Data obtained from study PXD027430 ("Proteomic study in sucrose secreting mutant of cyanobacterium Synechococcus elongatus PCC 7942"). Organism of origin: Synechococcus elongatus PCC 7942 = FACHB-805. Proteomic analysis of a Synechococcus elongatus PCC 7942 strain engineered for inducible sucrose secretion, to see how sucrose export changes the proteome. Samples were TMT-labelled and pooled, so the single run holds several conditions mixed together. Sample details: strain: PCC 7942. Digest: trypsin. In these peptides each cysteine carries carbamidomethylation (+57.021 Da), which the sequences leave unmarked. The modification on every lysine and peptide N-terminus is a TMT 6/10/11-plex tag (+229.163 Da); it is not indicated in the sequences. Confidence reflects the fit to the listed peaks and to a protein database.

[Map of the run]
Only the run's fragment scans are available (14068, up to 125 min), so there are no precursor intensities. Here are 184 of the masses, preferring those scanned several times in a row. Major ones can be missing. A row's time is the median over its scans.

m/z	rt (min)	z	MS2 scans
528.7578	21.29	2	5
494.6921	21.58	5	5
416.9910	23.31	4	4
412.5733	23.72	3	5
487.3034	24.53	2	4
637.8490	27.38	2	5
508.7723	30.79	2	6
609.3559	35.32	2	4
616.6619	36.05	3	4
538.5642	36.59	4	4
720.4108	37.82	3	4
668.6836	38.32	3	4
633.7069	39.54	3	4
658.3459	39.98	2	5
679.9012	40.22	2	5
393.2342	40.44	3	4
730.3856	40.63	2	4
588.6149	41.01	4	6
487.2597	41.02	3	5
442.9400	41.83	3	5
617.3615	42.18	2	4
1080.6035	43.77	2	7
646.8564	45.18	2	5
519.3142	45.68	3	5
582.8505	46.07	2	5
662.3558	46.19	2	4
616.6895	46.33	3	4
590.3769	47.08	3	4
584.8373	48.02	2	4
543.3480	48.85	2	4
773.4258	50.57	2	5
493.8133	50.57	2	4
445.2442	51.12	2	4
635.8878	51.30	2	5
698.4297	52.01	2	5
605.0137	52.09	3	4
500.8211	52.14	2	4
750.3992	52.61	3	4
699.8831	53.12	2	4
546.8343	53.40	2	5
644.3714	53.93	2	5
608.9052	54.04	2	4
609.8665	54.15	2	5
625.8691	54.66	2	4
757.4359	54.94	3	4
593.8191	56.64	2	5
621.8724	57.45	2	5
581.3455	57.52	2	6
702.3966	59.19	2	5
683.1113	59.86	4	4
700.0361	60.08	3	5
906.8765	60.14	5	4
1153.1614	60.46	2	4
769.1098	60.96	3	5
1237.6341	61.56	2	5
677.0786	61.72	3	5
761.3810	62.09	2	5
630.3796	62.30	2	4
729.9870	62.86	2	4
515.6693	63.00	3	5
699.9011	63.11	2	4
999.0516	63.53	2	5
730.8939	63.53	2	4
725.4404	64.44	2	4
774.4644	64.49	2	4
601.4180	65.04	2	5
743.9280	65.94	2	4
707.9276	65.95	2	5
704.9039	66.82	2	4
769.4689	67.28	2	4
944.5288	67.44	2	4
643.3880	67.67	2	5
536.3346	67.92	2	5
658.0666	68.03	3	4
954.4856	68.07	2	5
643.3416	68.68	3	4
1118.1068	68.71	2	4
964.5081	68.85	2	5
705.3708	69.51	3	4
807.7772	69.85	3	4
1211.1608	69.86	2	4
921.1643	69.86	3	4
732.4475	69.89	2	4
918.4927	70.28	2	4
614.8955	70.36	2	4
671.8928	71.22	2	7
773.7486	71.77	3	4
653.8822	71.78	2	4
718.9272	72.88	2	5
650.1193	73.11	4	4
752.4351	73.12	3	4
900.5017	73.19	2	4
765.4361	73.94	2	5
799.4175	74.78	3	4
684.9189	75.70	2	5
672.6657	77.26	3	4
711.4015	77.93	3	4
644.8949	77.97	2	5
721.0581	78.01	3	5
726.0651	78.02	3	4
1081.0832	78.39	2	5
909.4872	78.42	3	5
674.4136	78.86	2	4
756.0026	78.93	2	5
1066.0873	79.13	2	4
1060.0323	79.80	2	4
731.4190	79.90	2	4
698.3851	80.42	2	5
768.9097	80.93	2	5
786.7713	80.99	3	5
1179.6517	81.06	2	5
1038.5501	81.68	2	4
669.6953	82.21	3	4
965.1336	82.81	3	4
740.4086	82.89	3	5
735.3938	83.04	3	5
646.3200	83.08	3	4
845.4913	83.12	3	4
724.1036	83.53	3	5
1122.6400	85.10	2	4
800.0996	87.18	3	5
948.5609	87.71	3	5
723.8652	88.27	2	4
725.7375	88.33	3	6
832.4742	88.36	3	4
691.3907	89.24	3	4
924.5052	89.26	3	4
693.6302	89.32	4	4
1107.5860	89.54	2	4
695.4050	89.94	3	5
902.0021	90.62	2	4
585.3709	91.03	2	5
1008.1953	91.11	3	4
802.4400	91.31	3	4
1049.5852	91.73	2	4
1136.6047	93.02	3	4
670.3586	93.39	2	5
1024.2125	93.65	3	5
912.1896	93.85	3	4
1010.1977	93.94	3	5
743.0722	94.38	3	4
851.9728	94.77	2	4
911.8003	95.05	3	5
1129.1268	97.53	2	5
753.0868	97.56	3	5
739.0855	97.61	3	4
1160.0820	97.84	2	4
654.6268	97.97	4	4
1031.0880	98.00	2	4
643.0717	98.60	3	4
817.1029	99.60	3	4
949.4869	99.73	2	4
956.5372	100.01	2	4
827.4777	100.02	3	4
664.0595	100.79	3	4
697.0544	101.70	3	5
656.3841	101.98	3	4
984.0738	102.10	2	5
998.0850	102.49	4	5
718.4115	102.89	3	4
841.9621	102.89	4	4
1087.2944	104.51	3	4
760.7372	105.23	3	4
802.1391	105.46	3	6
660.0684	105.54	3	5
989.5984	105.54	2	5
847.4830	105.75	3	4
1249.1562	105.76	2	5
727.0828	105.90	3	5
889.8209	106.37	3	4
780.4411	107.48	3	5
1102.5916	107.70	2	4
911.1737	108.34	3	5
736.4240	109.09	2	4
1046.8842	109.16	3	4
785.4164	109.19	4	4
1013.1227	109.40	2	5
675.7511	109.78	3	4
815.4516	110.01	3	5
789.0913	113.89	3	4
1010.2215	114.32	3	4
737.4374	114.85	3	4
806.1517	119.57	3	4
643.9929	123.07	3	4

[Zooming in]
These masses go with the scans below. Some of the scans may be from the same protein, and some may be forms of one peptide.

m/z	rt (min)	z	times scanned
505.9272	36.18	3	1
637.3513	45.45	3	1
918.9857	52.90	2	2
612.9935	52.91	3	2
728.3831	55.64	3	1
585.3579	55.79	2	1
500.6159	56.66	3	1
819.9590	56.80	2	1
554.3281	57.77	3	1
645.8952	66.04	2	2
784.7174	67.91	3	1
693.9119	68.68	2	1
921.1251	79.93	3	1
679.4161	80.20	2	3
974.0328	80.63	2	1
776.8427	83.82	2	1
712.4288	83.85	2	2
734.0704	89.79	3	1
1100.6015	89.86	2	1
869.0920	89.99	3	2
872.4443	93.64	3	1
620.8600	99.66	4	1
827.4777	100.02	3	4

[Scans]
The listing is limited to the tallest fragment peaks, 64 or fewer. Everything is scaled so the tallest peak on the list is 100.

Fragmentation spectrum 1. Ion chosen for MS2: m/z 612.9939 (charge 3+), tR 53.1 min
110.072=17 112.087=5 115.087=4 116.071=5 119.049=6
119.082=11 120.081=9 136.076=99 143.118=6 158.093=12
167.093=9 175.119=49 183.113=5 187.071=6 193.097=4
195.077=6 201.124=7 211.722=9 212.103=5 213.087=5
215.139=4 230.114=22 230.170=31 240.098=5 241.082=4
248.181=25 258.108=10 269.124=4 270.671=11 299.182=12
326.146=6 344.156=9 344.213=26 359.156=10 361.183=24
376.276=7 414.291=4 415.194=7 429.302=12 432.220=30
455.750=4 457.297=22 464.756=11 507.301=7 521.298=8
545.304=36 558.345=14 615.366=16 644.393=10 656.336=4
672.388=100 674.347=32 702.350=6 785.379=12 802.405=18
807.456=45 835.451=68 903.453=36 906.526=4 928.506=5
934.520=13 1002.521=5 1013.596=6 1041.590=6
Fragment ions: 112.087 immonium R-NH3, 136.076 immonium Y, 158.093 y(1)-NH3, 175.119 y(1), 183.113 int(VT-H2O), 187.071 int(GE), 201.124 int(VT), 212.103 int(TQ-H2O), 215.139 int(IT), 230.114 int(TQ), 230.170 intact tag, 240.098 int(QE-H2O), 258.108 int(QE), 344.156 y(3)-NH3, 344.213 b(1), 359.156 int(TQE), 361.183 y(3), 415.194 y(4)-NH3, 429.302 a(2), 432.220 y(4), 457.297 b(2), 545.304 y(5), 558.345 b(3), 615.366 b(4), 644.393 a(5), 656.336 y(6)-H2O, 672.388 b(5), 674.347 y(6), 785.379 y(7)-NH3, 802.405 y(7), 807.456 a(6), 835.451 b(6), 903.453 y(8), 906.526 a(7), 934.520 b(7), 1002.521 y(9)
Best match: NITGGYVTQELAGER
Confidence in the match: firm, 99%
Source protein: Protochlorophyllide reductase (SEA0022, Q935X4)

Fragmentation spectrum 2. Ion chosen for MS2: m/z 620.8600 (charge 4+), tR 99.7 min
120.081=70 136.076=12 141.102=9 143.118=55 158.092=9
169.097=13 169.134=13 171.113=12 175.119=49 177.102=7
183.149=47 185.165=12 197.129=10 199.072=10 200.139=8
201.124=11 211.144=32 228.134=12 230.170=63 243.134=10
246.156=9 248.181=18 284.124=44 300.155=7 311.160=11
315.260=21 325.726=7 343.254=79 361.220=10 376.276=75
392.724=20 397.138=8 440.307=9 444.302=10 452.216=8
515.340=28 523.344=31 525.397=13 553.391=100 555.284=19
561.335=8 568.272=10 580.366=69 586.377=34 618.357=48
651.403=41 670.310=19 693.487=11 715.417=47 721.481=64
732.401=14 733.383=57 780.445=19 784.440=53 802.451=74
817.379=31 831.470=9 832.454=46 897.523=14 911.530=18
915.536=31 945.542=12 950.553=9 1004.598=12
Fragment ions: 120.081 immonium F, 230.170 intact tag, 284.124 int(PAD), 300.155 int(ADL), 315.260 a(1), 343.254 b(1), 376.276 y(1), 440.307 b(2), 452.216 int(PAPAD), 523.344 y(2), 525.397 a(3), 553.391 b(3), 568.272 int(PADLGN), 580.366 y(3), 651.403 y(4), 693.487 a(5), 721.481 b(5), 780.445 y(5), 950.553 y(7), 1004.598 b(8)
Best match: IPIPAPADLGNLEGLEAGFK
Confidence in the match: firm, 99%
Source protein: Protochlorophyllide reductase (SEA0022, Q935X4)

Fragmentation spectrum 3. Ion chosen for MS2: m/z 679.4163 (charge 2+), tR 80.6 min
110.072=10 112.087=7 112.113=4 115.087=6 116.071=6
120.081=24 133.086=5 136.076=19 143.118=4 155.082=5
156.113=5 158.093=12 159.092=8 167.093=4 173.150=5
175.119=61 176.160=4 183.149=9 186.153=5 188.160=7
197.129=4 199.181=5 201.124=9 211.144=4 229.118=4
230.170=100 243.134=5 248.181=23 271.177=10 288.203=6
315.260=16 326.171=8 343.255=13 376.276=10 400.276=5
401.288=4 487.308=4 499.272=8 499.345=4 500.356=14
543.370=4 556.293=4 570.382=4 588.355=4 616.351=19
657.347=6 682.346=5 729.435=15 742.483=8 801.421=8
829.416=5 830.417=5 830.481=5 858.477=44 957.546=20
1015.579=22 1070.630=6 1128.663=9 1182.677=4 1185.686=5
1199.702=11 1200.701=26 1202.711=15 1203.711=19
Fragment ions: 112.087 immonium R-NH3, 158.093 y(1)-NH3, 175.119 y(1), 230.170 intact tag, 271.177 y(2)-NH3, 288.203 y(2), 315.260 a(1), 343.255 b(1), 400.276 b(2), 401.288 y(3), 487.308 b(3), 500.356 y(4), 588.355 a(4), 616.351 b(4), 729.435 b(5), 742.483 y(6), 830.481 a(6), 858.477 b(6), 957.546 b(7), 1015.579 y(9), 1070.630 b(8)
Best match: IGSELEVLLR
Confidence in the match: firm, 99%
Source protein: NAD(P)H-quinone oxidoreductase subunit M (ndhM, Q31LQ7)

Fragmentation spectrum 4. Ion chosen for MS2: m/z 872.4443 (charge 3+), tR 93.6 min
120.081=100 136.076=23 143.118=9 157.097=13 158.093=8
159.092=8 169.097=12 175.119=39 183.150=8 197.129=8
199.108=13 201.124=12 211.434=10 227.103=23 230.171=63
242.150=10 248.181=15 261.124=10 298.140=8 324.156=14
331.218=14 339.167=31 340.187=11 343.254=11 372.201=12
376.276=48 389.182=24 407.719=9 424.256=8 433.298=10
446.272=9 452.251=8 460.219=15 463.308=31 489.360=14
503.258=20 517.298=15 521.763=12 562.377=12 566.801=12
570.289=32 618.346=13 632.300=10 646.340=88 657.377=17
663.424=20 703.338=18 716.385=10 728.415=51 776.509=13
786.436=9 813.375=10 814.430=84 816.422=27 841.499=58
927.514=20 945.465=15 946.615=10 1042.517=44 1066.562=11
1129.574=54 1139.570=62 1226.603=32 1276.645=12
Fragment ions: 120.081 immonium F, 158.093 y(1)-NH3, 159.092 immonium W, 169.097 int(PA), 175.119 y(1), 199.108 int(EP-CO), 201.124 int(IS), 227.103 int(EP), 230.171 intact tag, 298.140 int(EPA), 324.156 int(PPE), 331.218 b(1), 340.187 int(PEL), 503.258 y(4), 517.298 b(2), 521.763 y(9)++, 570.289 y(10)++, 618.346 a(3), 632.300 y(5), 646.340 b(3), 703.338 y(6), 786.436 a(5), 814.430 b(5), 816.422 y(7), 927.514 b(6), 945.465 y(8), 1042.517 y(9), 1129.574 b(8), 1139.570 y(10), 1226.603 y(11), 1276.645 b(9)
Best match: TWEPAISDFLSPPELAEAQER
Confidence in the match: firm, 99%
Source protein: RNA-binding S4 (Synpcc7942_1503, Q31N36)
Further peaks fit a co-eluting peptide: DVVNAIPYQAIQQGLLTVSK (3+, m/z 872.51): 376.276 y(1), 463.308 y(2), 562.377 y(3), 657.377 b(4), 663.424 y(4), 728.415 b(5), 776.509 y(5), 841.499 b(6), 946.615 y(7)

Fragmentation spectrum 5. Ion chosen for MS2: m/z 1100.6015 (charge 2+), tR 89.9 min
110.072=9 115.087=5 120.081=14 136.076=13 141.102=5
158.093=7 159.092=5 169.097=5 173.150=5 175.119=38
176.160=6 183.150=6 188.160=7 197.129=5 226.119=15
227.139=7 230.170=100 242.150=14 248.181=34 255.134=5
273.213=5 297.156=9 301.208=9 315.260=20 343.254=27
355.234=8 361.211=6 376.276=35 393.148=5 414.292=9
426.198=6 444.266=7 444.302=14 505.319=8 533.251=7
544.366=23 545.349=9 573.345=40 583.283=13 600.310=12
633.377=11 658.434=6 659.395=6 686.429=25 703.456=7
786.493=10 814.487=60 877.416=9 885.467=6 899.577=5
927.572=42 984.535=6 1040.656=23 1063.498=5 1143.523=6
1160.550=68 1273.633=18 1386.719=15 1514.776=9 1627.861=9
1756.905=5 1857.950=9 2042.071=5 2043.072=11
Fragment ions: 136.076 immonium Y, 158.093 y(1)-NH3, 159.092 immonium W, 175.119 y(1), 226.119 int(PQ), 230.170 intact tag, 242.150 int(LQ), 297.156 int(PQA), 315.260 a(1), 343.254 b(1), 355.234 int(LQL), 426.198 int(PQAE), 444.302 b(2), 545.349 a(3), 573.345 b(3), 583.283 y(5)-NH3, 600.310 y(5), 658.434 a(4), 686.429 b(4), 786.493 a(5), 814.487 b(5), 877.416 y(8), 899.577 a(6), 927.572 b(6), 1040.656 b(7), 1063.498 y(9), 1143.523 y(10)-NH3, 1160.550 y(10), 1273.633 y(11), 1386.719 y(12), 1514.776 y(13), 1627.861 y(14), 1756.905 y(15), 1857.950 y(16)
Best match: LTELQLLPWGGYPQAER
Confidence in the match: firm, 99%
Source protein: RNA-binding S4 (Synpcc7942_1503, Q31N36)

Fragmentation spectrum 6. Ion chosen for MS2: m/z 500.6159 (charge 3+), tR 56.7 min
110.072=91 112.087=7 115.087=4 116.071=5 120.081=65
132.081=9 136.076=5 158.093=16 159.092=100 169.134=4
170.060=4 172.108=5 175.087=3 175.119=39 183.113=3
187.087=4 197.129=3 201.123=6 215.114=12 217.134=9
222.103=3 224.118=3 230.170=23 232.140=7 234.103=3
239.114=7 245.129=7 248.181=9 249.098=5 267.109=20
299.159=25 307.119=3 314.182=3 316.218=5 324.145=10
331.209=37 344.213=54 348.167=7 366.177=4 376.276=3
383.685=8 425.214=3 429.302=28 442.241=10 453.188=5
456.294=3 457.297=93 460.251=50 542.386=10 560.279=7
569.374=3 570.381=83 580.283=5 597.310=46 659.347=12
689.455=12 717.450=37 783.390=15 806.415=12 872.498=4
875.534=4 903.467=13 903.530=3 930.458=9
Fragment ions: 110.072 immonium H, 112.087 immonium R-NH3, 120.081 immonium F, 158.093 y(1)-NH3, 159.092 immonium W, 175.119 y(1), 215.114 y(2)-NH3, 230.170 intact tag, 232.140 y(2), 239.114 int(HE-CO), 249.098 int(HE-H2O), 267.109 int(HE), 299.159 y(5)++, 314.182 y(3)-NH3, 316.218 a(1), 324.145 int(WH), 331.209 y(3), 344.213 b(1), 348.167 int(HEV-H2O), 366.177 int(HEV), 383.685 y(6)-NH3++, 429.302 a(2), 442.241 y(4)-H2O, 453.188 int(WHE), 457.297 b(2), 460.251 y(4), 542.386 a(3), 570.381 b(3), 580.283 y(5)-NH3, 597.310 y(5), 689.455 a(4), 717.450 b(4), 783.390 y(6), 875.534 a(5), 903.530 b(5), 930.458 y(7)
Best match: NLLFWHEVGR
Confidence in the match: firm, 99%
Source protein: DUF3318 domain-containing protein (Synpcc7942_0710, Q31QC7)

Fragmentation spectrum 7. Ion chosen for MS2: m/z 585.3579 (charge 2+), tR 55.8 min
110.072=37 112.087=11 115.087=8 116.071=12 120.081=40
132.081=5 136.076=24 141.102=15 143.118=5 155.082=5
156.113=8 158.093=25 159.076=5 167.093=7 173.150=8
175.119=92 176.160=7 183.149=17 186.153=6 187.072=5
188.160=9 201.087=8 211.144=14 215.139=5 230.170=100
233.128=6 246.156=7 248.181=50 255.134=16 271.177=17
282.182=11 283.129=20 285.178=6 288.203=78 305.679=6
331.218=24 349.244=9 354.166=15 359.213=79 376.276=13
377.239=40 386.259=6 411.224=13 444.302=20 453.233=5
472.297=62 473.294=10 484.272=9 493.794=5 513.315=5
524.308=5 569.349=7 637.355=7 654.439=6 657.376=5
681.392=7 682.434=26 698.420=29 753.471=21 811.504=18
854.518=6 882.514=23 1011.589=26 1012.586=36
Fragment ions: 112.087 immonium R-NH3, 158.093 y(1)-NH3, 175.119 y(1), 183.149 int(IP-CO), 201.087 int(AE), 211.144 int(IP), 230.170 intact tag, 271.177 y(2)-NH3, 282.182 int(PLA), 288.203 y(2), 331.218 a(1), 359.213 b(1), 411.224 int(PLAE), 444.302 a(2), 472.297 b(2), 524.308 int(PLAEL), 569.349 b(3), 654.439 a(4), 681.392 y(6)-NH3, 682.434 b(4), 698.420 y(6), 753.471 b(5), 811.504 y(7), 854.518 a(6), 882.514 b(6)
Best match: EIPLAELR
Confidence in the match: firm, 99%
Source protein: RNA-binding S4 (Synpcc7942_1503, Q31N36)

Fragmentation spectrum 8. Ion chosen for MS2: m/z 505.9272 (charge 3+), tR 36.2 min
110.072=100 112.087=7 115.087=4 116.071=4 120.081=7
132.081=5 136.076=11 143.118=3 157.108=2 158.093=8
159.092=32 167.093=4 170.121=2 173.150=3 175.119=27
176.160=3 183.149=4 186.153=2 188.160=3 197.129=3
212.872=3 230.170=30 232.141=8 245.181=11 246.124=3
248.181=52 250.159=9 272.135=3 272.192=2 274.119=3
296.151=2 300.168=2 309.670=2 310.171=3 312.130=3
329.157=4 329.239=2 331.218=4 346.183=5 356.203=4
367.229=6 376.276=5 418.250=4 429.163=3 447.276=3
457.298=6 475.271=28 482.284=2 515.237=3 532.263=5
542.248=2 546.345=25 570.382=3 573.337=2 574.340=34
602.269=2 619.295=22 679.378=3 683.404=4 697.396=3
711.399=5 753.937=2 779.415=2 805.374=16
Fragment ions: 110.072 immonium H, 112.087 immonium R-NH3, 157.108 y(1)-H2O, 158.093 y(1)-NH3, 159.092 immonium W, 175.119 y(1), 230.170 intact tag, 246.124 int(WS-CO), 272.135 y(2)-NH3, 274.119 int(WS), 329.157 y(3)-NH3, 331.218 b(1), 346.183 y(3), 356.203 b(5)++, 418.250 b(2), 447.276 a(3), 475.271 b(3), 515.237 y(4)-NH3, 532.263 y(4), 546.345 a(4), 574.340 b(4), 602.269 y(5)-NH3, 619.295 y(5), 683.404 a(5), 711.399 b(5), 805.374 y(6)
Best match: TSGVHWSWGNR
Confidence in the match: firm, 99%
Source protein: Protochlorophyllide reductase (SEA0022, Q935X4)

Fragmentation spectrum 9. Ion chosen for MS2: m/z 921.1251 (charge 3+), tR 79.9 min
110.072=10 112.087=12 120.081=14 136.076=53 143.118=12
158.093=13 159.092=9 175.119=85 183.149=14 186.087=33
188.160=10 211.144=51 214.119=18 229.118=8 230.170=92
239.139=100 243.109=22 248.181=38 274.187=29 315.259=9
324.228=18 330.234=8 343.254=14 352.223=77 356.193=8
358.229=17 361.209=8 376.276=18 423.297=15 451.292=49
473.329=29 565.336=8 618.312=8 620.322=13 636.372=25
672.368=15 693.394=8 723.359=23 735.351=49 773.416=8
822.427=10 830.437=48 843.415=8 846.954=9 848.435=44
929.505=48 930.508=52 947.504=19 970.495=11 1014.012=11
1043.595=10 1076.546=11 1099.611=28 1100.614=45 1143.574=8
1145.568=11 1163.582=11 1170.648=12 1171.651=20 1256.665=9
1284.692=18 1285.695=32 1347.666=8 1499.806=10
Fragment ions: 112.087 immonium R-NH3, 120.081 immonium F, 136.076 immonium Y, 158.093 y(1)-NH3, 175.119 y(1), 230.170 intact tag, 330.234 a(1), 358.229 b(1), 361.209 y(5)++, 620.322 b(3), 735.351 b(4), 843.415 y(14)++, 848.435 b(5), 947.504 b(6), 1014.012 y(17)++, 1076.546 b(7), 1145.568 b(8)-H2O, 1163.582 b(8), 1347.666 y(11)-NH3
Best match: QFDDLVESYAGQELSEYNLRR
Confidence in the match: good, 90%
Source protein: NAD(P)H-quinone oxidoreductase subunit M (ndhM, Q31LQ7)

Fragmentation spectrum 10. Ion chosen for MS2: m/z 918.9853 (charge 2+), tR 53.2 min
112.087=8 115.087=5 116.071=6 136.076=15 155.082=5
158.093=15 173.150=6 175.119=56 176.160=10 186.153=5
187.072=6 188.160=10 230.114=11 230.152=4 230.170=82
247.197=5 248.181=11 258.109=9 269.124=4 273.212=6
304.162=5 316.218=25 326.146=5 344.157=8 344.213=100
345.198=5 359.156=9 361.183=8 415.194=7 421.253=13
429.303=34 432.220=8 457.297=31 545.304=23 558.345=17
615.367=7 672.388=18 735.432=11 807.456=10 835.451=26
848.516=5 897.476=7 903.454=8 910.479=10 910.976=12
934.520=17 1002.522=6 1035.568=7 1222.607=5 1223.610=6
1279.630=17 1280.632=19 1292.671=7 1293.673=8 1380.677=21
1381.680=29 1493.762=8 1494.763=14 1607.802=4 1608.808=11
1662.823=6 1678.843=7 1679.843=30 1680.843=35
The same neutral mass as scan 1, in a different charge state and at about the same time. Recurring here: scan 1's b(6), b(7), y(1), y(3), y(4), y(5), y(8) and y(9).
Fragment ions: 112.087 immonium R-NH3, 136.076 immonium Y, 158.093 y(1)-NH3, 175.119 y(1), 187.072 int(GE), 230.114 int(TQ), 230.170 intact tag, 258.109 int(QE), 304.162 y(2), 316.218 a(1), 344.157 y(3)-NH3, 344.213 b(1), 359.156 int(TQE), 361.183 y(3), 415.194 y(4)-NH3, 429.303 a(2), 432.220 y(4), 457.297 b(2), 545.304 y(5), 558.345 b(3), 615.367 b(4), 672.388 b(5), 807.456 a(6), 835.451 b(6), 903.454 y(8), 910.479 precursor-NH3++, 910.976 precursor-NH3++ M+1, 934.520 b(7), 1002.522 y(9), 1035.568 b(8), 1222.607 y(11), 1223.610 y(11) M+1, 1279.630 y(12), 1280.632 y(12) M+1, 1292.671 b(10), 1293.673 b(10) M+1, 1380.677 y(13), 1381.680 y(13) M+1, 1493.762 y(14), 1494.763 y(14) M+1
Best match: NITGGYVTQELAGER
Confidence in the match: firm, 99%
Source protein: Protochlorophyllide reductase (SEA0022, Q935X4)

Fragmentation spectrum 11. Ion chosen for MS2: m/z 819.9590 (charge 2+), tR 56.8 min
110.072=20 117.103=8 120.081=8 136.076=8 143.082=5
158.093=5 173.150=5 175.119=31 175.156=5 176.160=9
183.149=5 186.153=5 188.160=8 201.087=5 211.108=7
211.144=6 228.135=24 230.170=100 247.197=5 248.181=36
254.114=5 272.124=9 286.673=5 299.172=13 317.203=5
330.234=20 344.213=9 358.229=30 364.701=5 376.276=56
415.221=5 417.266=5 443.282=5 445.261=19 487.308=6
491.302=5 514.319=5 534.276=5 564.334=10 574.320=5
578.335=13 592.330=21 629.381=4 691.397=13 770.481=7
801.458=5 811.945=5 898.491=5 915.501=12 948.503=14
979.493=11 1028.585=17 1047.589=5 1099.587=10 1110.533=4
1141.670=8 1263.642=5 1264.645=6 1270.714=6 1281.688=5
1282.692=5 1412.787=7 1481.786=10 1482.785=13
Fragment ions: 120.081 immonium F, 230.170 intact tag, 330.234 a(1), 358.229 b(1), 376.276 y(1), 417.266 a(2), 445.261 b(2), 491.302 y(2), 564.334 a(3), 574.320 b(3)-H2O, 578.335 y(3), 592.330 b(3), 691.397 b(4), 948.503 b(6), 1047.589 y(7), 1263.642 b(9), 1264.645 b(9) M+1, 1281.688 y(9), 1282.692 y(9) M+1
Best match: QSFVQELSDK
Confidence in the match: firm, 99%
Source protein: Protochlorophyllide reductase (SEA0022, Q935X4)

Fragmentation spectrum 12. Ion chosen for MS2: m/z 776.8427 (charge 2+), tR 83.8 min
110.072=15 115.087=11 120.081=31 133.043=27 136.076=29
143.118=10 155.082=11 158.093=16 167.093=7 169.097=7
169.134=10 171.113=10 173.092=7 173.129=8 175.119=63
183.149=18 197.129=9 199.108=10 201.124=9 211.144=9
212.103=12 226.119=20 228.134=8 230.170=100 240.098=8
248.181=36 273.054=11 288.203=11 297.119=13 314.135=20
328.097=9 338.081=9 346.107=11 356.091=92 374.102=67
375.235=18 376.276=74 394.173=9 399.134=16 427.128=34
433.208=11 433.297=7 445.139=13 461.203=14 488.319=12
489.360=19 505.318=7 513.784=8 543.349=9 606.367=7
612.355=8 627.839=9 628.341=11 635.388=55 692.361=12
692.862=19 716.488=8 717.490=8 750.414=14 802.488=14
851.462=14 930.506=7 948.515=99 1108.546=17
Fragment ions: none made
Best match: no confident match

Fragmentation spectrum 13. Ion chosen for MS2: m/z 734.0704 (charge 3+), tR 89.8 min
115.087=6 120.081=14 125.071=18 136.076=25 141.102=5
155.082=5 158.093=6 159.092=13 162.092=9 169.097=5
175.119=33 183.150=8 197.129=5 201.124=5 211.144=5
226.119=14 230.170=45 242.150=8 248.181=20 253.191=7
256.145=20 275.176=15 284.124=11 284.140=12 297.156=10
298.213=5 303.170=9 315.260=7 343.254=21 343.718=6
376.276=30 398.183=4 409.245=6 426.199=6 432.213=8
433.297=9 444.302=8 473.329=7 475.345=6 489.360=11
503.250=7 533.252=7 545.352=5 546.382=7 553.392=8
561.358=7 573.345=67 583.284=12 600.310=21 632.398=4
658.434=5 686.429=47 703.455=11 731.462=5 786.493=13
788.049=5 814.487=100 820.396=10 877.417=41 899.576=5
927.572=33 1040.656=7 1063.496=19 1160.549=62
The same neutral mass as scan 5, in a different charge state and at about the same time. The peaks in common include scan 5's b(5), b(6), b(7), y(1), y(5), y(8), y(9) and y(10).
Fragment ions: 136.076 immonium Y, 158.093 y(1)-NH3, 159.092 immonium W, 175.119 y(1), 183.150 int(LP-CO), 211.144 int(LP), 226.119 int(PQ), 230.170 intact tag, 242.150 int(LQ), 256.145 int(PW-CO), 284.140 int(PW), 297.156 int(PQA), 315.260 a(1), 343.254 b(1), 398.183 int(PWGG), 426.199 int(PQAE), 444.302 b(2), 545.352 a(3), 573.345 b(3), 583.284 y(5)-NH3, 600.310 y(5), 658.434 a(4), 686.429 b(4), 786.493 a(5), 814.487 b(5), 820.396 y(7), 877.417 y(8), 899.576 a(6), 927.572 b(6), 1040.656 b(7), 1063.496 y(9), 1160.549 y(10)
Best match: LTELQLLPWGGYPQAER
Confidence in the match: firm, 99%
Source protein: RNA-binding S4 (Synpcc7942_1503, Q31N36)

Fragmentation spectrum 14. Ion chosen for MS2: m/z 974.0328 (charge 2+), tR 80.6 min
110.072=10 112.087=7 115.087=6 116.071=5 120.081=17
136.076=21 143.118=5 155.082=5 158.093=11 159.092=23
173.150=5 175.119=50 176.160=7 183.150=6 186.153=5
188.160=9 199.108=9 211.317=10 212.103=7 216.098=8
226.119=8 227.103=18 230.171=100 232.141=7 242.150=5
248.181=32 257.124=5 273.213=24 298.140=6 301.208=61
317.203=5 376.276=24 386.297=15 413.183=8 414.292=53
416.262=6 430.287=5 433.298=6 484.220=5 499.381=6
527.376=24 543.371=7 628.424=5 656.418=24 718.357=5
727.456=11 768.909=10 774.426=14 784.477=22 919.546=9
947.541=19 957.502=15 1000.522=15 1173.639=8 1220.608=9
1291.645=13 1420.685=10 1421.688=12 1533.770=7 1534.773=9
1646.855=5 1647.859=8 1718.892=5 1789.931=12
Fragment ions: 112.087 immonium R-NH3, 136.076 immonium Y, 158.093 y(1)-NH3, 159.092 immonium W, 175.119 y(1), 199.108 int(PE-CO), 227.103 int(PE), 230.171 intact tag, 232.141 y(2), 242.150 int(AIG), 273.213 a(1), 301.208 b(1), 386.297 a(2), 413.183 int(PEW), 414.292 b(2), 416.262 y(4), 484.220 int(PEWA), 499.381 a(3), 527.376 b(3), 628.424 a(4), 656.418 b(4), 727.456 b(5), 774.426 y(7), 784.477 b(6), 919.546 a(7), 947.541 b(7), 1000.522 y(9), 1173.639 b(9), 1220.608 y(11), 1291.645 y(12), 1420.685 y(13), 1421.688 y(13) M+1, 1533.770 y(14), 1534.773 y(14) M+1, 1646.855 y(15), 1647.859 y(15) M+1
Best match: ALIEAGYPEWATAIGR
Confidence in the match: firm, 99%
Source protein: 7-cyano-7-deazaguanine synthase (queC, Q31NK6)

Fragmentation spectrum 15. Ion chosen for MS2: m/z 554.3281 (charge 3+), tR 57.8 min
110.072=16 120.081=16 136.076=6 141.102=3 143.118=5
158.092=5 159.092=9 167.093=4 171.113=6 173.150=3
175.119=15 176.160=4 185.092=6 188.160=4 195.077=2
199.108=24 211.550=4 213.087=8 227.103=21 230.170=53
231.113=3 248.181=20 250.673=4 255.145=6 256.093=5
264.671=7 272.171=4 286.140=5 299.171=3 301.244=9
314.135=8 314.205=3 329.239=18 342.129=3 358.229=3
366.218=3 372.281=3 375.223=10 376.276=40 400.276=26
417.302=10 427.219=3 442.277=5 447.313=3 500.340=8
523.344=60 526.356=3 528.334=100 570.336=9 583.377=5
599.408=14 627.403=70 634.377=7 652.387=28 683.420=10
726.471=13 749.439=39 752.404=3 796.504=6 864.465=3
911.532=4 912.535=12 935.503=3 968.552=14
Fragment ions: 120.081 immonium F, 143.118 int(VA-CO), 171.113 int(VA), 185.092 int(DP-CO), 199.108 int(PE-CO), 213.087 int(DP), 227.103 int(PE), 230.170 intact tag, 286.140 int(VAD), 299.171 int(AQV), 301.244 a(1), 329.239 b(1), 342.129 int(DPE), 366.218 y(4)-H2O++, 372.281 a(2), 375.223 y(4)++, 376.276 y(1), 400.276 b(2), 500.340 a(3), 523.344 y(2), 528.334 b(3), 599.408 a(4), 627.403 b(4), 634.377 y(3)-H2O, 652.387 y(3), 726.471 b(5), 749.439 y(4), 864.465 y(5), 912.535 b(7), 935.503 y(6)
Best match: VAQVVADPEFK
Confidence in the match: firm, 99%
Source protein: Protochlorophyllide reductase (SEA0022, Q935X4)

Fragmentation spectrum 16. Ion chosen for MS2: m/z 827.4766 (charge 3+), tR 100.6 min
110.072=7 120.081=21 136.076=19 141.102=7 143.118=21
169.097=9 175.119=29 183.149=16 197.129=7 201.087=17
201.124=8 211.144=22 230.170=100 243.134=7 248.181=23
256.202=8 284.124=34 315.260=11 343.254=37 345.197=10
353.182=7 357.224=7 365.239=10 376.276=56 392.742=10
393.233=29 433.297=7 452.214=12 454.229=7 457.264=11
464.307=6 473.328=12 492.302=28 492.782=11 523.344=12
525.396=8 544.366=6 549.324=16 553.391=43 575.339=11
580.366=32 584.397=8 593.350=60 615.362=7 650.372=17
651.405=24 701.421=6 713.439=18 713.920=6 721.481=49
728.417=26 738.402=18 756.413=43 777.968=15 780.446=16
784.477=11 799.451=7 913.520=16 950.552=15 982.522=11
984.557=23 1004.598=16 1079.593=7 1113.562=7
Same neutral mass as scan 2, in a different charge state. Recurring here: that scan's b(5), b(8), y(1), y(2), y(3), y(4), y(5) and y(7).
Fragment ions: 120.081 immonium F, 230.170 intact tag, 284.124 int(PAD), 315.260 a(1), 343.254 b(1), 376.276 y(1), 452.214 int(PAPAD), 454.229 int(PADLG), 523.344 y(2), 525.396 a(3), 553.391 b(3), 580.366 y(3), 651.405 y(4), 721.481 b(5), 780.446 y(5), 950.552 y(7), 1004.598 b(8), 1079.593 y(8)
Best match: IPIPAPADLGNLEGLEAGFK
Confidence in the match: firm, 99%
Source protein: Protochlorophyllide reductase (SEA0022, Q935X4)

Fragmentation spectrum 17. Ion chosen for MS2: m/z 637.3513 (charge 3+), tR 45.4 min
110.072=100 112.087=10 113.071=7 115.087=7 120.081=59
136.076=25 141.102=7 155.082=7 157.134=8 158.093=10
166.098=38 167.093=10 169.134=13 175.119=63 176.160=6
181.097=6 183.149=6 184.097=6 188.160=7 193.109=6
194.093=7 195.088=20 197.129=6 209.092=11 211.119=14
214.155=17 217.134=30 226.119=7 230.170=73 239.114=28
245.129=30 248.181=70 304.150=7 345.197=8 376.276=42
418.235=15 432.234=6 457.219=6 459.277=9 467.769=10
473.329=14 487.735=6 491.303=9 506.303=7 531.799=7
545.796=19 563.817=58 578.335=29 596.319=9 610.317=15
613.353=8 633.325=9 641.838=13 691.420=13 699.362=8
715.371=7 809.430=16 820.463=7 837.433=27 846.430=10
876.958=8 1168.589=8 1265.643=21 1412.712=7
Compared with scan 11, this peptide measures about 271.13 Da heavier. Recurring here: that scan's y(1), y(2) and y(3).
Fragment ions: 112.087 immonium R-NH3, 120.081 immonium F, 230.170 intact tag, 345.197 b(1), 376.276 y(1), 432.234 b(5)++, 491.303 y(2), 545.796 b(7)++, 578.335 y(3), 610.317 b(8)++, 691.420 y(4), 699.362 b(4)-NH3, 820.463 y(5), 846.430 b(5)-NH3
Best match: DRQSFVQELSDK
Confidence in the match: firm, 99%
Source protein: Protochlorophyllide reductase (SEA0022, Q935X4)

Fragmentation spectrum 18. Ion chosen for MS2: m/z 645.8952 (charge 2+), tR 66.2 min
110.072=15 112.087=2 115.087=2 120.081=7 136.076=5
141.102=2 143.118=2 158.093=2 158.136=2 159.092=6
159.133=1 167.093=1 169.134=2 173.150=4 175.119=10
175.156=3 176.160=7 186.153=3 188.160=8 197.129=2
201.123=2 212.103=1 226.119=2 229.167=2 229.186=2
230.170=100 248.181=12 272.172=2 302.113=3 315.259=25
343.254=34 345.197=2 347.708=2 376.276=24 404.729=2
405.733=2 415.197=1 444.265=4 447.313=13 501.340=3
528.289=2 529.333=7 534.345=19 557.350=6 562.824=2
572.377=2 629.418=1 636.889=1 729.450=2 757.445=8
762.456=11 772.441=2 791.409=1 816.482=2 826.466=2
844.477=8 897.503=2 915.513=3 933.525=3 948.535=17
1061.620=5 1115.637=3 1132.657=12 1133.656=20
Fragment ions: 159.092 immonium W, 230.170 intact tag, 315.259 a(1), 343.254 b(1), 376.276 y(1), 415.197 int(WDL), 447.313 y(2), 501.340 a(2), 529.333 b(2), 534.345 y(3), 629.418 y(4)-H2O, 636.889 precursor-H2O++, 729.450 a(4), 757.445 b(4), 762.456 y(5), 816.482 a(5), 826.466 b(5)-H2O, 844.477 b(5), 897.503 b(6)-H2O, 915.513 b(6), 948.535 y(6)
Best match: LWDLSAK
Confidence in the match: firm, 99%
Source protein: Protochlorophyllide reductase (SEA0022, Q935X4)

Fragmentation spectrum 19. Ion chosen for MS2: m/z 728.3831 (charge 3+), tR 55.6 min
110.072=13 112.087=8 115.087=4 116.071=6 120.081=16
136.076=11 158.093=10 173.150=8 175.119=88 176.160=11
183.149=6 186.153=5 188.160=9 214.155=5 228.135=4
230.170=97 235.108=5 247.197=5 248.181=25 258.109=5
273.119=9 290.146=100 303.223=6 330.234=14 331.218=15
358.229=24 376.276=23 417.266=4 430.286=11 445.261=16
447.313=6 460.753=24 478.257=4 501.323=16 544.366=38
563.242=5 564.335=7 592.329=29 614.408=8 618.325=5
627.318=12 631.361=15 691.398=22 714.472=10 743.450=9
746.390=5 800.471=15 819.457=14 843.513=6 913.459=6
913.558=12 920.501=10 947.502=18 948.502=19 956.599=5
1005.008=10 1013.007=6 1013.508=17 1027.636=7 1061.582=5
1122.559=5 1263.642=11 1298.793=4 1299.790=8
Compared with scan 11, the neutral mass is about 544.22 Da heavier. Recurring here: scan 11's b(1), b(2), b(3), b(4), b(6) and b(9). Shifted by that mass: scan 11's y(1) to 920.501 (y(6) here), y(3) to 1122.559 (y(8) here).
Fragment ions: 112.087 immonium R-NH3, 120.081 immonium F, 158.093 y(1)-NH3, 175.119 y(1), 228.135 int(VQ), 230.170 intact tag, 235.108 int(SF), 258.109 int(QE), 273.119 y(2)-NH3, 290.146 y(2), 330.234 a(1), 358.229 b(1), 417.266 a(2), 445.261 b(2), 460.753 y(6)++, 563.242 y(5), 564.335 a(3), 592.329 b(3), 618.325 y(9)++, 631.361 int(SDKA), 691.398 b(4), 819.457 b(5), 913.459 y(14)++, 920.501 y(6), 947.502 b(13)++, 948.502 b(6), 1005.008 b(14)++, 1061.582 b(7), 1122.559 y(8), 1263.642 b(9)
Best match: QSFVQELSDKASDDR
Confidence in the match: firm, 99%
Source protein: Protochlorophyllide reductase (SEA0022, Q935X4)
Further peaks fit a co-eluting peptide: TVALEGLPAK (2+, m/z 728.96): 376.276 y(1), 430.286 b(2), 447.313 y(2), 501.323 b(3), 544.366 y(3), 614.408 b(4), 714.472 y(5), 743.450 b(5), 800.471 b(6), 843.513 y(6), 913.558 b(7), 956.599 y(7), 1027.636 y(8)

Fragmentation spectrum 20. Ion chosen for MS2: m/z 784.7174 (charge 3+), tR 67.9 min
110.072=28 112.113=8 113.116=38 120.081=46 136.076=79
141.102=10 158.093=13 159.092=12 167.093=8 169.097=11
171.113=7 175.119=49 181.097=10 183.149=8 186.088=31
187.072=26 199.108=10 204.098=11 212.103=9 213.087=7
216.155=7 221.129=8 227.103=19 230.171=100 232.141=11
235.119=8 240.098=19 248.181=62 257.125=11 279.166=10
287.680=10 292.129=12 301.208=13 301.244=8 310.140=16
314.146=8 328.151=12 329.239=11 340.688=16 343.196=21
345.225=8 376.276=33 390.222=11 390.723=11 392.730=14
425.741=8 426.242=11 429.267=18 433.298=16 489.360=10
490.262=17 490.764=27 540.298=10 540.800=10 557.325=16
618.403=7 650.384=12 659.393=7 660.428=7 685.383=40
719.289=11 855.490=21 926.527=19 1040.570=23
Fragment ions: 120.081 immonium F, 136.076 immonium Y, 186.088 y(2)-H2O, 187.072 y(2)-NH3, 204.098 y(2), 230.171 intact tag, 257.125 int(AAN), 301.208 b(1), 310.140 int(PET-H2O), 314.146 y(3)-H2O, 328.151 int(PET), 429.267 b(2), 540.298 b(3)-NH3, 557.325 b(3), 685.383 b(4), 719.289 int(PETFED), 855.490 b(6), 926.527 b(7), 1040.570 b(8)
Best match: AQQQVAANPETFEDVYQQG
Confidence in the match: good, 90%
Source protein: DUF3318 domain-containing protein (Synpcc7942_0710, Q31QC7)

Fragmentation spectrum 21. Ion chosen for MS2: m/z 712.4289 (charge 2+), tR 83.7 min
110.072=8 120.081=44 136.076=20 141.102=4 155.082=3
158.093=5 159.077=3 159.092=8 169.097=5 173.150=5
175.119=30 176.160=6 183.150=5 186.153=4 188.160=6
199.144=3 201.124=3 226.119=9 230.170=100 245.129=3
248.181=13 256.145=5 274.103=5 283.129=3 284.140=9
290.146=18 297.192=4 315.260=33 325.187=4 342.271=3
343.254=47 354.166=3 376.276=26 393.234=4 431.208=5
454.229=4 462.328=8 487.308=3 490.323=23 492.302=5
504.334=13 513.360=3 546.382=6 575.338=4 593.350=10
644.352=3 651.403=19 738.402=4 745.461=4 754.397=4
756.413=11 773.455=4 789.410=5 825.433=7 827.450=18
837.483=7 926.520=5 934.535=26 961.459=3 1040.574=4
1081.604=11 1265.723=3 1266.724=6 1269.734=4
Fragment ions: 120.081 immonium F, 159.092 immonium W, 230.170 intact tag, 315.260 a(1), 343.254 b(1), 376.276 y(1), 431.208 int(FPW), 462.328 a(2), 487.308 y(2)-NH3, 490.323 b(2), 504.334 y(2), 651.403 y(3), 745.461 a(4), 773.455 b(4), 837.483 y(4), 934.535 y(5), 1081.604 y(6)
Best match: IFPWFQK
Confidence in the match: firm, 99%
Source protein: Protochlorophyllide reductase (SEA0022, Q935X4)
Further peaks fit a co-eluting peptide: YVTYAVFTGDASILDDR (3+, m/z 712.37): 175.119 y(1), 290.146 y(2), 492.302 b(2), 593.350 b(3), 756.413 b(4), 789.410 y(7), 827.450 b(5), 926.520 b(6), 961.459 y(9)

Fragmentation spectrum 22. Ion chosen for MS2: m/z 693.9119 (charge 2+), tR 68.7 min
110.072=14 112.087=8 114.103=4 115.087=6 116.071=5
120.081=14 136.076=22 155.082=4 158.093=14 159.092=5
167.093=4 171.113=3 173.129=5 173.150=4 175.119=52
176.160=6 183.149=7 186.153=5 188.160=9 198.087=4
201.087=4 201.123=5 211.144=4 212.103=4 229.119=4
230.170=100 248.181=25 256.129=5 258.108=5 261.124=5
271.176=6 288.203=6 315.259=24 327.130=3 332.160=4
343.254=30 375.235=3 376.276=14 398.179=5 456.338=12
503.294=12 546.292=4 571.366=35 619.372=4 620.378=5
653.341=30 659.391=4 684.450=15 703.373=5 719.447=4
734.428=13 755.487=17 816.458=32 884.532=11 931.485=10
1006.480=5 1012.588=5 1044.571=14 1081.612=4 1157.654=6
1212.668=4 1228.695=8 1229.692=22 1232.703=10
Fragment ions: 112.087 immonium R-NH3, 158.093 y(1)-NH3, 173.129 int(SI-CO), 175.119 y(1), 201.087 int(AE), 201.123 int(SI), 229.119 int(ID), 230.170 intact tag, 258.108 int(EQ), 271.176 y(2)-NH3, 288.203 y(2), 315.259 a(1), 343.254 b(1), 375.235 y(3), 456.338 b(2), 503.294 y(4), 571.366 b(3), 684.450 b(4), 703.373 y(6), 755.487 b(5), 816.458 y(7), 884.532 b(6), 931.485 y(8), 1012.588 b(7), 1044.571 y(9), 1081.612 b(8)-H2O
Best match: LIDLAEQSIR
Confidence in the match: firm, 99%
Source protein: RNA-binding S4 (Synpcc7942_1503, Q31N36)

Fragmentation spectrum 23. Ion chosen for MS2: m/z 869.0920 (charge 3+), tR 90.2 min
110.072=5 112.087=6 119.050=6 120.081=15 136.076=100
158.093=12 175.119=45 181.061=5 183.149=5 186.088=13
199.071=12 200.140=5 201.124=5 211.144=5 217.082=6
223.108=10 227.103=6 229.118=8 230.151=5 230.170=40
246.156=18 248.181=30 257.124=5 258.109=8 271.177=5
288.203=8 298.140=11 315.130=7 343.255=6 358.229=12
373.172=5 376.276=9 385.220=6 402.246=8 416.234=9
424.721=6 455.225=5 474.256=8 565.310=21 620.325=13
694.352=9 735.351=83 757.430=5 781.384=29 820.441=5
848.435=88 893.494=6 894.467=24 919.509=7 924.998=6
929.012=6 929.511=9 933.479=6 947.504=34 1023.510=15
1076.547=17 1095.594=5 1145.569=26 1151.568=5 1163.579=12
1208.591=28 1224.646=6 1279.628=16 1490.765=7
Against scan 9, this peptide measures about 156.10 Da lighter. Shared peaks include scan 9's b(1), b(3), b(4), b(5), b(6), b(7), b(8) and y(1).
Fragment ions: 112.087 immonium R-NH3, 120.081 immonium F, 136.076 immonium Y, 158.093 y(1)-NH3, 175.119 y(1), 186.088 int(GQ), 199.071 int(ES-H2O), 201.124 int(LS), 217.082 int(ES), 229.118 int(DL), 230.170 intact tag, 257.124 int(AGQ), 258.109 int(QE), 271.177 y(2)-NH3, 288.203 y(2), 315.130 int(GQE), 358.229 b(1), 385.220 y(3)-NH3, 402.246 y(3), 565.310 y(4), 620.325 b(3), 694.352 y(5), 735.351 b(4), 781.384 y(6), 820.441 a(5), 848.435 b(5), 894.467 y(7), 919.509 a(6), 947.504 b(6), 1023.510 y(8), 1076.547 b(7), 1145.569 b(8)-H2O, 1151.568 y(9), 1163.579 b(8), 1208.591 y(10), 1279.628 y(11)
Best match: QFDDLVESYAGQELSEYNLR
Confidence in the match: firm, 99%
Source protein: NAD(P)H-quinone oxidoreductase subunit M (ndhM, Q31LQ7)

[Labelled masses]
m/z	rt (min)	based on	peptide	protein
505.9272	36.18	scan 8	TSGVHWSWGNR	Protochlorophyllide reductase (Q935X4)
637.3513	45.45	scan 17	DRQSFVQELSDK	Protochlorophyllide reductase (Q935X4)
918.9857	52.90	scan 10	NITGGYVTQELAGER	Protochlorophyllide reductase (Q935X4)
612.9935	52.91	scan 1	NITGGYVTQELAGER	Protochlorophyllide reductase (Q935X4)
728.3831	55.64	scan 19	QSFVQELSDKASDDR	Protochlorophyllide reductase (Q935X4)
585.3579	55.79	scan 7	EIPLAELR	RNA-binding S4 (Q31N36)
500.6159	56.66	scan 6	NLLFWHEVGR	DUF3318 domain-containing protein (Q31QC7)
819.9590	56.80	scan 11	QSFVQELSDK	Protochlorophyllide reductase (Q935X4)
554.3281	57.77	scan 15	VAQVVADPEFK	Protochlorophyllide reductase (Q935X4)
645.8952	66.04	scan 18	LWDLSAK	Protochlorophyllide reductase (Q935X4)
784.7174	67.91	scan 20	AQQQVAANPETFEDVYQQG	DUF3318 domain-containing protein (Q31QC7)
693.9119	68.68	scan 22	LIDLAEQSIR	RNA-binding S4 (Q31N36)
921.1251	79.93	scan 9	QFDDLVESYAGQELSEYNLRR	ndhM
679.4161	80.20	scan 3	IGSELEVLLR	ndhM
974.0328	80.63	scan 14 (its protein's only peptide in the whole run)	ALIEAGYPEWATAIGR	queC (rests on one peptide)
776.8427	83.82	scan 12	unknown	-
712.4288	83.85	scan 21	IFPWFQK	Protochlorophyllide reductase (Q935X4)
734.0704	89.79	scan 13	LTELQLLPWGGYPQAER	RNA-binding S4 (Q31N36)
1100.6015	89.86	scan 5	LTELQLLPWGGYPQAER	RNA-binding S4 (Q31N36)
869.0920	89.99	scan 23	QFDDLVESYAGQELSEYNLR	ndhM
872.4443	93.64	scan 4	TWEPAISDFLSPPELAEAQER	RNA-binding S4 (Q31N36)
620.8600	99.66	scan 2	IPIPAPADLGNLEGLEAGFK	Protochlorophyllide reductase (Q935X4)
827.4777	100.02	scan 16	IPIPAPADLGNLEGLEAGFK	Protochlorophyllide reductase (Q935X4)

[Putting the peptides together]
- Scans 1, 2, 8, 10, 11, 15, 16, 17, 18, 19 and 21: 9 peptides of Protochlorophyllide reductase (SEA0022, Q935X4). These scans cover residues 157-176, 243-286, 290-306 and 311-317 of its 321 residues.
- Scans 3, 9 and 23: 3 peptides of NAD(P)H-quinone oxidoreductase subunit M (ndhM, Q31LQ7). These scans cover residues 52-82 of its 110 residues.
- Scans 4, 5, 7, 13 and 22: 4 peptides of RNA-binding S4 (Synpcc7942_1503, Q31N36). These scans cover residues 20-50, 54-70 and 161-168 of its 259 residues.
- Scans 6 and 20: 2 peptides of DUF3318 domain-containing protein (Synpcc7942_0710, Q31QC7). These scans cover residues 79-88 and 213-231 of its 231 residues.